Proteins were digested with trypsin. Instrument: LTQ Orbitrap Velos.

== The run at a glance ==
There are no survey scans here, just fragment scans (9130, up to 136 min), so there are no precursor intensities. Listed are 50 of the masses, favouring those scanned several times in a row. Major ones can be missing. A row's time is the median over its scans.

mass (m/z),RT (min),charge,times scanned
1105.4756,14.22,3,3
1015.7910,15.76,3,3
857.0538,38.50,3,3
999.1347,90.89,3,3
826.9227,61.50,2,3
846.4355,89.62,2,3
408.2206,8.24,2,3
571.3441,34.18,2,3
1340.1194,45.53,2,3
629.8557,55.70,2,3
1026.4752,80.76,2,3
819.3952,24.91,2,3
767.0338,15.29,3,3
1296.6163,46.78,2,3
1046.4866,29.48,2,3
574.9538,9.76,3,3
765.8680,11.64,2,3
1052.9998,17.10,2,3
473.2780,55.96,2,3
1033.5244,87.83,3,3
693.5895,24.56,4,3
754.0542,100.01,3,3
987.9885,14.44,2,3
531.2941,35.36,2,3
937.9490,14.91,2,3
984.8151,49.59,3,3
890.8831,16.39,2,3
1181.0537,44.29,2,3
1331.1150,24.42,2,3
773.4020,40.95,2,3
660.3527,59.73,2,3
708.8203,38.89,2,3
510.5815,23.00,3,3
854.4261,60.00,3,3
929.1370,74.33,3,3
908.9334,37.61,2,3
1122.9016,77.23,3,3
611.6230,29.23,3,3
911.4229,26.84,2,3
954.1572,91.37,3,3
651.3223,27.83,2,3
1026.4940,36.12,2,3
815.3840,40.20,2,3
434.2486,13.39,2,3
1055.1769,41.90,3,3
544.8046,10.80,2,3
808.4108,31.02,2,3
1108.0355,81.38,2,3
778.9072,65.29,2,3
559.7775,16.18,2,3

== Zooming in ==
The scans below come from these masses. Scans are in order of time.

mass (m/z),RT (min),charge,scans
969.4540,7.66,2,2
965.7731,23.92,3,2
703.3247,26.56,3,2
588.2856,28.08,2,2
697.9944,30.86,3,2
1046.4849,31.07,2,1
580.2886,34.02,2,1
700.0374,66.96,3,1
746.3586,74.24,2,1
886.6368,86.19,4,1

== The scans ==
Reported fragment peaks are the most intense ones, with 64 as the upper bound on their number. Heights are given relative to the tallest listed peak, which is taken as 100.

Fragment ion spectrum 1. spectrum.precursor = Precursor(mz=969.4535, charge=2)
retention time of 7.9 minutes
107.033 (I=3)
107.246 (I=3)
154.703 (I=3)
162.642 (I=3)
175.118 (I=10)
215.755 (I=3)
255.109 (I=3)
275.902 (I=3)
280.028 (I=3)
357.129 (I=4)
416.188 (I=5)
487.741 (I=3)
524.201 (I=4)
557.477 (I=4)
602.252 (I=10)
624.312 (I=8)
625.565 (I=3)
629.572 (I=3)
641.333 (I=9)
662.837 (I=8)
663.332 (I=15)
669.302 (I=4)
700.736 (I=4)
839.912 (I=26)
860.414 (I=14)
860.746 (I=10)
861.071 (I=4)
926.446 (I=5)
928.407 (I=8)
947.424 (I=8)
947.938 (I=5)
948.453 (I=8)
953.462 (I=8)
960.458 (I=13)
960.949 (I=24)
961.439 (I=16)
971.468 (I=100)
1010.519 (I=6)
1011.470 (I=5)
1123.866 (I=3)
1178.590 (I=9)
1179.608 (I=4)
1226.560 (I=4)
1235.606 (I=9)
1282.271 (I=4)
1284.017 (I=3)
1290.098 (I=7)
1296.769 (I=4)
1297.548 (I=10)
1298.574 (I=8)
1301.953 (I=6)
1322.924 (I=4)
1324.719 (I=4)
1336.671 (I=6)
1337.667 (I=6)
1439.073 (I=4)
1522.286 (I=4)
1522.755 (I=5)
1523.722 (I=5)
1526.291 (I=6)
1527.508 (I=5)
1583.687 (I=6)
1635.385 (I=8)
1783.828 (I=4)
Assigned peaks: [(175.12, "y(1)"), (416.19, "b(4)"), (602.25, "b(6)"), (624.31, "y(7)-17"), (641.33, "y(7)"), (839.91, "y(19)^2"), (928.41, "b(10)"), (953.46, "y(11)"), (960.46, "precursor-18^2"), (960.95, "precursor-17^2"), (1010.52, "y(12)"), (1178.59, "y(14)"), (1226.56, "b(14)"), (1235.61, "y(15)"), (1336.67, "y(16)"), (1337.67, "y(16)+i")]
Proposed peptides:
1. SGDRGETGPAGPSGAP[+15.9949]GPAGAR 35%

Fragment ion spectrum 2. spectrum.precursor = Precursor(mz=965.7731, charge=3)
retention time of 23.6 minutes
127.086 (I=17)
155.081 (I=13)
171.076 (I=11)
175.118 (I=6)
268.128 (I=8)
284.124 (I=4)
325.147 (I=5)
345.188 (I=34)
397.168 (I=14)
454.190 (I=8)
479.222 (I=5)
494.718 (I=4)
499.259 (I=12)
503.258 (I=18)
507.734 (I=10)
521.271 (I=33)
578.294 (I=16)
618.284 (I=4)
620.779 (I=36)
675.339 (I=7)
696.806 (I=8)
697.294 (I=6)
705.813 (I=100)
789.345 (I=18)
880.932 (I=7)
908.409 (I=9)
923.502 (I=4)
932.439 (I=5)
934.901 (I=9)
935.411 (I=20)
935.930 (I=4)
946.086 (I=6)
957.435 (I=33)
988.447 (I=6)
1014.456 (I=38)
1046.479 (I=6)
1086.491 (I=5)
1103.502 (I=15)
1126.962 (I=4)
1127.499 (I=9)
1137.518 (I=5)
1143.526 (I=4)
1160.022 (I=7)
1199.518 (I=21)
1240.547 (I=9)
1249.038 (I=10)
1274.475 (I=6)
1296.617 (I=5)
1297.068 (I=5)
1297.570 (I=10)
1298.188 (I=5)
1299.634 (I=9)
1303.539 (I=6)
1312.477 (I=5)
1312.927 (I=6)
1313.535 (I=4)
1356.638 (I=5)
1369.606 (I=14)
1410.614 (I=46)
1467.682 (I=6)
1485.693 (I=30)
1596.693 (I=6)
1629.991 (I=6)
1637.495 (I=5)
Assigned peaks: [(127.09, "a(2)"), (155.08, "b(2)"), (171.08, "internal P[+15.9949]G"), (175.12, "y(1)"), (268.13, "b(3)"), (284.12, "internal GPE"), (325.15, "b(4)"), (345.19, "y(3)"), (397.17, "internal EP[+15.9949]GP"), (454.19, "internal P[+15.9949]GPEG"), (479.22, "y(10)^2"), (503.26, "y(5)"), (507.73, "y(11)^2"), (521.27, "b(6)"), (578.29, "b(7)"), (618.28, "y(6)"), (620.78, "y(13)^2"), (675.34, "b(8)"), (696.81, "y(15)-18^2"), (697.29, "y(15)-17^2"), (705.81, "y(15)^2"), (789.35, "y(8)"), (932.44, "b(11)"), (957.44, "y(10)"), (1014.46, "y(11)"), (1046.48, "b(12)"), (1086.49, "b(13)-17"), (1103.50, "b(13)"), (1240.55, "y(13)"), (1297.57, "y(14)"), (1299.63, "b(15)"), (1356.64, "b(16)"), (1410.61, "y(15)"), (1467.68, "b(17)-18"), (1485.69, "b(17)"), (1596.69, "y(17)")]
Proposed peptides:
1. GPP[+15.9949]GPVGPP[+15.9949]GSNGPVGEP[+15.9949]GPEGPAGNDGTP[+15.9949]GR 70%

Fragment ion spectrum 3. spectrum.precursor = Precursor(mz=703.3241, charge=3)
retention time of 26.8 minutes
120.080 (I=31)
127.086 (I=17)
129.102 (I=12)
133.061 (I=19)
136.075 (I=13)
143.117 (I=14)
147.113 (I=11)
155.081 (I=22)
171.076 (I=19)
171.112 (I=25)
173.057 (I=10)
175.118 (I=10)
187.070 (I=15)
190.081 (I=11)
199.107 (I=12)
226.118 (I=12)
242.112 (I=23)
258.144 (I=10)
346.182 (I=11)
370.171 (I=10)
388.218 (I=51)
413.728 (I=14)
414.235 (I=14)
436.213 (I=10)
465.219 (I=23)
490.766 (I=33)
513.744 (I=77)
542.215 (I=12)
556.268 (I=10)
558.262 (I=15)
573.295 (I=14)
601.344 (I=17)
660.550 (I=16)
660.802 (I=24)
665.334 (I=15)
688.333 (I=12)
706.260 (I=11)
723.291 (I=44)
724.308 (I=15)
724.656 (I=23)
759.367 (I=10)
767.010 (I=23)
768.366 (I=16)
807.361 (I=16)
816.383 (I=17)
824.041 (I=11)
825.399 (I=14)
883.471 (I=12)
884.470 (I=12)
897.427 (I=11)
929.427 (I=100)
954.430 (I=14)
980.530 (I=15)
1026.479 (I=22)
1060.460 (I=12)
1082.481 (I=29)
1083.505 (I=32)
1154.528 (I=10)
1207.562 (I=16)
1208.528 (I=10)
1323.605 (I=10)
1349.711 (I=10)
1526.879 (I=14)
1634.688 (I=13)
Assigned peaks: [(120.08, "immonium F"), (127.09, "internal GP-28"), (129.10, "y(1)-18"), (147.11, "y(1)"), (155.08, "internal GP"), (171.08, "internal P[+15.9949]G"), (173.06, "internal DG"), (187.07, "b(2)"), (226.12, "internal AGP"), (242.11, "internal QP[+15.9949]"), (258.14, "y(3)-17"), (370.17, "internal QP[+15.9949]GA"), (388.22, "y(4)"), (465.22, "y(10)^2"), (513.74, "y(11)^2"), (542.22, "internal P[+15.9949]GADGQ"), (556.27, "y(6)-17"), (573.30, "y(6)"), (688.33, "y(7)"), (759.37, "y(8)"), (807.36, "b(10)"), (816.38, "y(9)"), (897.43, "y(20)^2"), (929.43, "y(10)"), (954.43, "b(11)"), (1026.48, "y(11)"), (1082.48, "b(13)"), (1083.51, "y(12)"), (1154.53, "y(13)")]
Proposed peptides:
1. GEAGPP[+15.9949]GPAGFAGPP[+15.9949]GADGQP[+15.9949]GAK 65%

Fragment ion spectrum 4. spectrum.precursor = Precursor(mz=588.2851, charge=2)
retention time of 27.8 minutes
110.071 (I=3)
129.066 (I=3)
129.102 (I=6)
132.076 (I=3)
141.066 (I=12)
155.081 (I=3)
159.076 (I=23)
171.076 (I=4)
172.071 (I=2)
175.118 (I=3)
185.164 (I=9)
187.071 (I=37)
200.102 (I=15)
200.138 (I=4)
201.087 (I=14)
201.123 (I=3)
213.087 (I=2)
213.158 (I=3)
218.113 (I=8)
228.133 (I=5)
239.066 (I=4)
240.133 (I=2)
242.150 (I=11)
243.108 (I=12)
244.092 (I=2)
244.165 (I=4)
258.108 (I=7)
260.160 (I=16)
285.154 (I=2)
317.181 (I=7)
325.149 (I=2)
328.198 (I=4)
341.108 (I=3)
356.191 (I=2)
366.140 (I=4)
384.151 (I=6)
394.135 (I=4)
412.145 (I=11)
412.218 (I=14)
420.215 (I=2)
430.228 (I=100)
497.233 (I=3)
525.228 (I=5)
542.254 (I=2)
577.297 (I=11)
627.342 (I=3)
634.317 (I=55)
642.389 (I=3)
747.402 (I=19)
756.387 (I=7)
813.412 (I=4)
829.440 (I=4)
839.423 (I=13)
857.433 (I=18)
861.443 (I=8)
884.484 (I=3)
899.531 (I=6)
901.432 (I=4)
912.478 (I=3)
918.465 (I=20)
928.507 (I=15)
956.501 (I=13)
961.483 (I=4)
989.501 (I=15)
Assigned peaks: [(129.07, "internal AG"), (129.10, "y(1)-18"), (159.08, "a(2)"), (171.08, "internal P[+15.9949]G"), (172.07, "internal GN"), (187.07, "b(2)"), (200.14, "internal NI-28"), (201.09, "internal EA"), (228.13, "internal NI"), (242.15, "y(2)-18"), (243.11, "internal AGN"), (258.11, "b(3)"), (260.16, "y(2)"), (285.15, "internal GNI"), (317.18, "y(3)"), (356.19, "internal AGNI"), (412.15, "b(5)-17"), (412.22, "y(4)-18"), (430.23, "y(4)"), (525.23, "b(6)-17"), (542.25, "b(6)"), (577.30, "y(5)"), (634.32, "y(6)"), (747.40, "y(7)"), (861.44, "y(8)"), (901.43, "y(9)-17"), (918.47, "y(9)"), (989.50, "y(10)")]
Proposed peptides:
1. GEAGNIGFP[+15.9949]GP[+15.9949]K 75%

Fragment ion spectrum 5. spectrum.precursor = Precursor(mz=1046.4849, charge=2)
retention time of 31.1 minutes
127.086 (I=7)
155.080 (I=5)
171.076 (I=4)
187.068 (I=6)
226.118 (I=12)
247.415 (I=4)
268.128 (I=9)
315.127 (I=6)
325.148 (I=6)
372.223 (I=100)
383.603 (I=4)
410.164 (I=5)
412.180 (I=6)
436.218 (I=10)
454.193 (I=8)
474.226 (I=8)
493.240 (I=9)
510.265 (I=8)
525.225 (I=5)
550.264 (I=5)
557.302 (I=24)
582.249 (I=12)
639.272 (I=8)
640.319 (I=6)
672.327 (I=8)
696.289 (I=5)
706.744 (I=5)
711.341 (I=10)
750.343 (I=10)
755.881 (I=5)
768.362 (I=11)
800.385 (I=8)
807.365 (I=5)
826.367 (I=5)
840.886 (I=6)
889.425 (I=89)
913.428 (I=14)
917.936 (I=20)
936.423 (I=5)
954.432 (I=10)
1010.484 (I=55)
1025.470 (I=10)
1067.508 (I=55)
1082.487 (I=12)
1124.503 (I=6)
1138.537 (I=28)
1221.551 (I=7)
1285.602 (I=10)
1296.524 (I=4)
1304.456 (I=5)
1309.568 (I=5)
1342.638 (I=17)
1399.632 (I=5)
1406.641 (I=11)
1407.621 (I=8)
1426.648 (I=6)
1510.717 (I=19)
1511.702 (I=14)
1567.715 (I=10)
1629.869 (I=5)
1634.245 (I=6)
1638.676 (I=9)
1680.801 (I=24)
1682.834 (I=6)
Assigned peaks: [(127.09, "internal GP-28"), (155.08, "internal GP"), (171.08, "internal P[+15.9949]G"), (187.07, "b(2)"), (226.12, "internal QP"), (268.13, "internal GPP[+15.9949]"), (315.13, "b(4)"), (325.15, "internal GPP[+15.9949]G"), (372.22, "y(4)"), (412.18, "b(5)"), (436.22, "internal PP[+15.9949]GPA"), (454.19, "internal PP[+15.9949]GAD"), (493.24, "internal PP[+15.9949]GPAG"), (525.23, "b(6)"), (557.30, "y(6)"), (582.25, "b(7)"), (672.33, "y(7)"), (750.34, "b(9)"), (755.88, "y(17)^2"), (800.39, "y(9)"), (807.37, "b(10)"), (840.89, "y(19)^2"), (889.43, "y(20)^2"), (913.43, "y(10)"), (917.94, "y(21)^2"), (936.42, "b(11)-18"), (954.43, "b(11)"), (1010.48, "y(11)"), (1025.47, "b(12)"), (1067.51, "y(12)"), (1082.49, "b(13)"), (1138.54, "y(13)"), (1285.60, "y(14)"), (1342.64, "y(15)"), (1510.72, "y(17)"), (1680.80, "y(19)")]
Proposed peptides:
1. GEAGPP[+15.9949]GPAGFAGPP[+15.9949]GADGQPGAK 90%

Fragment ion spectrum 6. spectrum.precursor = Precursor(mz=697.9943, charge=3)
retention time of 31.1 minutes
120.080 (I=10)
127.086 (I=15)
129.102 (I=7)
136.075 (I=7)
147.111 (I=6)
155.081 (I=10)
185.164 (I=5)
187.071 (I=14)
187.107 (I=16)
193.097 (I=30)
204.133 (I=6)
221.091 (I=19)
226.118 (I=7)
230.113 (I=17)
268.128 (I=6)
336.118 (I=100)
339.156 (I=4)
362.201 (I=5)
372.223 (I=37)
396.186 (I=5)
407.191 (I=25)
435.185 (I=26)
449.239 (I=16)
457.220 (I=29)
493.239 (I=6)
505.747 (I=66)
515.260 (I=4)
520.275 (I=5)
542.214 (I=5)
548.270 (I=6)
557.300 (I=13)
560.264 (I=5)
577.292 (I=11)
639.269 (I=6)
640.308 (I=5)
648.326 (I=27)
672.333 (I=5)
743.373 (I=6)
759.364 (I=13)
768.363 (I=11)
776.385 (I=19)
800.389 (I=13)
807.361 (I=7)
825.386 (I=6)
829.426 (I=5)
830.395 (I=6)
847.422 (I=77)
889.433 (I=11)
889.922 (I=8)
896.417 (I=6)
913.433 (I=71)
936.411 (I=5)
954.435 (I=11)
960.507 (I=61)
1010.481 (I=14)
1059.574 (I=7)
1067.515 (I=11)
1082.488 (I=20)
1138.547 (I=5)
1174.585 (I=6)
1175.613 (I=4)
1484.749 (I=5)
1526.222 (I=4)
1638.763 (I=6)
The same neutral mass as scan 5, at another charge and at about the same time. Recurring here: that scan's y(6), y(7), y(9), y(10), y(11), y(12), y(13) and y(20)^2.
Assigned peaks: [(120.08, "immonium F"), (129.10, "y(1)-18"), (147.11, "y(1)"), (187.07, "b(2)"), (226.12, "internal AGP"), (230.11, "a(3)"), (268.13, "internal GPP[+15.9949]"), (372.22, "y(4)"), (396.19, "internal P[+15.9949]GPAG"), (457.22, "y(10)^2"), (493.24, "internal PP[+15.9949]GPAG"), (505.75, "y(11)^2"), (557.30, "y(6)"), (672.33, "y(7)"), (743.37, "y(8)"), (800.39, "y(9)"), (807.36, "b(10)"), (889.43, "y(20)^2"), (896.42, "y(10)-17"), (913.43, "y(10)"), (936.41, "b(11)-18"), (954.44, "b(11)"), (1010.48, "y(11)"), (1067.52, "y(12)"), (1082.49, "b(13)"), (1138.55, "y(13)")]
Proposed peptides:
1. GEAGPP[+15.9949]GPAGFAGPP[+15.9949]GADGQPGAK 60%

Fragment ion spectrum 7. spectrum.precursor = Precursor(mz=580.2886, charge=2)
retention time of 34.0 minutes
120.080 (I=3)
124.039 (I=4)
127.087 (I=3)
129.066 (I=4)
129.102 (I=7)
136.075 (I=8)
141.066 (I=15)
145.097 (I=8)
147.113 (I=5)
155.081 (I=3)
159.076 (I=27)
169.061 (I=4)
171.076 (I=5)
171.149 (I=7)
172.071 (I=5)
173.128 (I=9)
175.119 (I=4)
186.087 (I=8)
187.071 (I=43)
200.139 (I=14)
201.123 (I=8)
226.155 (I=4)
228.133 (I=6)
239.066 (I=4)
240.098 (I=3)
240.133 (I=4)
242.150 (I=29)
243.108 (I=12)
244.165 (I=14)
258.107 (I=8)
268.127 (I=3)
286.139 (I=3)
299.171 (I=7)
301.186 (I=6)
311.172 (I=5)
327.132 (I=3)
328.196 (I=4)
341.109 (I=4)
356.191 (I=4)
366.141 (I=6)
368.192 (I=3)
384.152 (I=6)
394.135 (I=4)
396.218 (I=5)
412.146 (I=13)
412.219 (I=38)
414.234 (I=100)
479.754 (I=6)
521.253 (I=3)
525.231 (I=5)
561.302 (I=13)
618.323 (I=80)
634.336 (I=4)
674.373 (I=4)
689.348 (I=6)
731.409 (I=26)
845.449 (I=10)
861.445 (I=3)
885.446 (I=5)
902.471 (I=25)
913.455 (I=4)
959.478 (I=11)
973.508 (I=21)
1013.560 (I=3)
Assigned peaks: [(120.08, "immonium F"), (127.09, "internal GP-28"), (129.07, "internal AG"), (129.10, "y(1)-18"), (147.11, "y(1)"), (155.08, "internal GP"), (159.08, "a(2)"), (169.06, "b(2)-18"), (171.08, "internal P[+15.9949]G"), (172.07, "internal GN"), (187.07, "b(2)"), (200.14, "internal NI-28"), (226.16, "y(2)-18"), (228.13, "internal NI"), (240.10, "b(3)-18"), (243.11, "internal AGN"), (244.17, "y(2)"), (258.11, "b(3)"), (268.13, "internal P[+15.9949]GP"), (301.19, "y(3)"), (356.19, "internal AGNI"), (412.15, "b(5)-17"), (414.23, "y(4)"), (525.23, "b(6)-17"), (561.30, "y(5)"), (618.32, "y(6)"), (731.41, "y(7)"), (845.45, "y(8)"), (885.45, "y(9)-17"), (902.47, "y(9)"), (973.51, "y(10)")]
Proposed peptides:
1. GEAGNIGFP[+15.9949]GPK 90%

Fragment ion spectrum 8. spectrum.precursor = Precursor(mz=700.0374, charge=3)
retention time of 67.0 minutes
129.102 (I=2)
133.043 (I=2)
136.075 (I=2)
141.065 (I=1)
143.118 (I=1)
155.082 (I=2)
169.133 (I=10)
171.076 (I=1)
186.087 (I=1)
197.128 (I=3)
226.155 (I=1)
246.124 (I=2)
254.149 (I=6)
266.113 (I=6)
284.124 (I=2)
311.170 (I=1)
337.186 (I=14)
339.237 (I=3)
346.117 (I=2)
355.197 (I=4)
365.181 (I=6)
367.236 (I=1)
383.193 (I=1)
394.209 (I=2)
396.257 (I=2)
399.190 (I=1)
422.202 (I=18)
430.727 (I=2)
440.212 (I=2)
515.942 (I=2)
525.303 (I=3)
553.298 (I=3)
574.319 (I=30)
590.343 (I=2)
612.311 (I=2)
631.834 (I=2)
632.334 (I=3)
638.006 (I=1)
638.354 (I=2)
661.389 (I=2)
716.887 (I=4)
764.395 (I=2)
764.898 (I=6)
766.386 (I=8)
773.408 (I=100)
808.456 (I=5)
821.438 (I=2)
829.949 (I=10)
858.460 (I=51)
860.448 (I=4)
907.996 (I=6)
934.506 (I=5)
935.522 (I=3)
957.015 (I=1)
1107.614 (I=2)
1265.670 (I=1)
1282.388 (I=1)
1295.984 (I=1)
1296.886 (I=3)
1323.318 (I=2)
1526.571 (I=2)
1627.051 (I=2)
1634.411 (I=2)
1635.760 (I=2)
Assigned peaks: [(155.08, "internal GP"), (169.13, "internal PV-28"), (171.08, "internal P[+15.9949]G"), (197.13, "internal PV"), (254.15, "internal GPV"), (266.11, "b(3)-18"), (284.12, "b(3)"), (311.17, "internal GPVG"), (355.20, "a(4)"), (365.18, "b(4)-18"), (367.24, "internal PVGL"), (383.19, "b(4)"), (399.19, "internal P[+15.9949]GID"), (422.20, "b(5)-18"), (440.21, "b(5)"), (525.30, "a(6)"), (553.30, "b(6)"), (574.32, "y(12)^2"), (612.31, "internal P[+15.9949]GIDGR"), (631.83, "y(13)^2"), (632.33, "y(13)^2+i"), (716.89, "y(15)^2"), (764.40, "b(16)-17^2"), (764.90, "y(16)-17^2"), (773.41, "y(16)^2"), (821.44, "y(17)-17^2"), (829.95, "y(17)^2"), (858.46, "y(18)^2"), (908.00, "y(19)^2"), (934.51, "y(10)")]
Proposed peptides:
1. EGPVGLP[+15.9949]GIDGRP[+15.9949]GPIGPAGPR 30%

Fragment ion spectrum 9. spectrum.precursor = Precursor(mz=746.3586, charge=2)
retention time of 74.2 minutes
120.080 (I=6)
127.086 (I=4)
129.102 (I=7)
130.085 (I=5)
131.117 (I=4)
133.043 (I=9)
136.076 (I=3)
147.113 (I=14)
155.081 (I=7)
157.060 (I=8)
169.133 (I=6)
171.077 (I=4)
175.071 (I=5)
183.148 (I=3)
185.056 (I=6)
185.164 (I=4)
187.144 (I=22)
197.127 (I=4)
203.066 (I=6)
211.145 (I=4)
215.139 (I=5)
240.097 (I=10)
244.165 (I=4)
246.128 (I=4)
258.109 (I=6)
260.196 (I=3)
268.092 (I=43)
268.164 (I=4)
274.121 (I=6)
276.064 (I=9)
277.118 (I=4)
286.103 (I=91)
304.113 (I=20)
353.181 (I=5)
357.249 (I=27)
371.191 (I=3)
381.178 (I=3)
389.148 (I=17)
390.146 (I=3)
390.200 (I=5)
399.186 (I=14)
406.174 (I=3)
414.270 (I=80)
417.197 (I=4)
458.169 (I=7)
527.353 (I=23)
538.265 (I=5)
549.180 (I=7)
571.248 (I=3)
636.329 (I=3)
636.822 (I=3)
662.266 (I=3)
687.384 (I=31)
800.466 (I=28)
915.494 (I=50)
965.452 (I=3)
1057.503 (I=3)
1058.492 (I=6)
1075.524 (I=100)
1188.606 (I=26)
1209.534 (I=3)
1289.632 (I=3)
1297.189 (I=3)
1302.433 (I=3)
Assigned peaks: [(127.09, "internal GP-28"), (129.10, "y(1)-18"), (130.09, "y(1)-17"), (133.04, "immonium C(cam)"), (147.11, "y(1)"), (155.08, "internal GP"), (175.07, "a(2)"), (183.15, "internal PL-28"), (185.06, "b(2)-18"), (187.14, "internal TL-28"), (197.13, "internal TL-18"), (203.07, "b(2)"), (211.15, "internal PL"), (215.14, "internal TL"), (246.13, "internal LC[+57.0215]-28"), (260.20, "y(2)"), (268.16, "internal IGP"), (274.12, "internal LC[+57.0215]"), (276.06, "internal C[+57.0215]D"), (286.10, "b(3)-18"), (304.11, "b(3)"), (357.25, "y(3)"), (389.15, "internal LC[+57.0215]D"), (399.19, "b(4)-18"), (414.27, "y(4)"), (417.20, "b(4)"), (527.35, "y(5)"), (538.27, "y(9)^2"), (549.18, "internal C[+57.0215]DLC[+57.0215]"), (636.33, "y(11)-18^2"), (636.82, "y(11)-17^2"), (687.38, "y(6)"), (800.47, "y(7)"), (915.49, "y(8)"), (1058.49, "y(9)-17"), (1075.52, "y(9)"), (1188.61, "y(10)")]
Proposed peptides:
1. N[+0.9840]STLC[+57.0215]DLC[+57.0215]IGPLK 99%

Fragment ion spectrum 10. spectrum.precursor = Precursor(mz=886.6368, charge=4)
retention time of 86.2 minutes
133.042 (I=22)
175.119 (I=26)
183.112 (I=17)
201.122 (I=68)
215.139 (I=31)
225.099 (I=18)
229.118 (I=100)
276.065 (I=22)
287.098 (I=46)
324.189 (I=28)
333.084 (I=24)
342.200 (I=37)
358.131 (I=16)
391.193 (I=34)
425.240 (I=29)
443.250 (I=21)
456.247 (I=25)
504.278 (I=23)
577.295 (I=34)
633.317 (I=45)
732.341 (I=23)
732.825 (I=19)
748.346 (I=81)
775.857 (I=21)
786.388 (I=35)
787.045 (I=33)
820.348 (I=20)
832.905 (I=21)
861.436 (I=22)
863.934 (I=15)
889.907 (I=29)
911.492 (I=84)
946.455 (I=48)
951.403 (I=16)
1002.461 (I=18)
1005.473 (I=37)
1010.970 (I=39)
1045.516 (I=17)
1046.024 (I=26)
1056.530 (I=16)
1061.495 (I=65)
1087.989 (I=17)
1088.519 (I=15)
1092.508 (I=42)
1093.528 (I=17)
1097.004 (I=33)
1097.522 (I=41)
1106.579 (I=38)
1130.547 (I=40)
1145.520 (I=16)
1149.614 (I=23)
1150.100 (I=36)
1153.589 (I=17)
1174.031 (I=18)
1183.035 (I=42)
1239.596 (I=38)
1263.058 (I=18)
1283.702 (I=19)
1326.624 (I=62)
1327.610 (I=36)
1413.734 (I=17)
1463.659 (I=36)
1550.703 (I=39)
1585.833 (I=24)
Assigned peaks: [(133.04, "immonium C(cam)"), (175.12, "y(1)"), (201.12, "a(2)"), (215.14, "internal IT"), (225.10, "internal SH"), (229.12, "b(2)"), (276.07, "internal DC[+57.0215]"), (324.19, "b(3)-18"), (333.08, "internal DC[+57.0215]G"), (342.20, "b(3)"), (391.19, "y(3)"), (425.24, "b(4)-18"), (443.25, "b(4)"), (504.28, "y(4)"), (633.32, "y(5)"), (732.34, "y(13)^2"), (748.35, "y(6)"), (775.86, "y(14)^2"), (861.44, "y(7)"), (889.91, "y(16)^2"), (946.46, "y(17)^2"), (1002.46, "y(18)-17^2"), (1005.47, "y(9)"), (1010.97, "y(18)^2"), (1061.50, "y(19)^2"), (1088.52, "y(20)-17^2"), (1092.51, "y(10)"), (1097.00, "y(20)^2"), (1145.52, "y(21)-18^2"), (1174.03, "y(22)-18^2"), (1183.04, "y(22)^2"), (1239.60, "y(11)"), (1263.06, "y(23)^2"), (1326.62, "y(12)"), (1463.66, "y(13)"), (1550.70, "y(14)")]
Proposed peptides:
1. EVITSDDGSDC[+57.0215]GDATELDISHSFSGSLDELSER 99%

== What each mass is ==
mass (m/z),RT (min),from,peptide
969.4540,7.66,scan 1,SGDRGETGPAGPSGAP[+15.9949]GPAGAR (only a guess)
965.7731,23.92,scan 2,GPP[+15.9949]GPVGPP[+15.9949]GSNGPVGEP[+15.9949]GPEGPAGNDGTP[+15.9949]GR (uncertain)
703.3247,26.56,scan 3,GEAGPP[+15.9949]GPAGFAGPP[+15.9949]GADGQP[+15.9949]GAK (uncertain)
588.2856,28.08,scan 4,GEAGNIGFP[+15.9949]GP[+15.9949]K (uncertain)
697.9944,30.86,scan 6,GEAGPP[+15.9949]GPAGFAGPP[+15.9949]GADGQPGAK (uncertain)
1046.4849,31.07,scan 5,GEAGPP[+15.9949]GPAGFAGPP[+15.9949]GADGQPGAK
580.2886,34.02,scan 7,GEAGNIGFP[+15.9949]GPK
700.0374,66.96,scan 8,EGPVGLP[+15.9949]GIDGRP[+15.9949]GPIGPAGPR (only a guess)
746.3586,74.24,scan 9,N[+0.9840]STLC[+57.0215]DLC[+57.0215]IGPLK
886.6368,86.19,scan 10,EVITSDDGSDC[+57.0215]GDATELDISHSFSGSLDELSER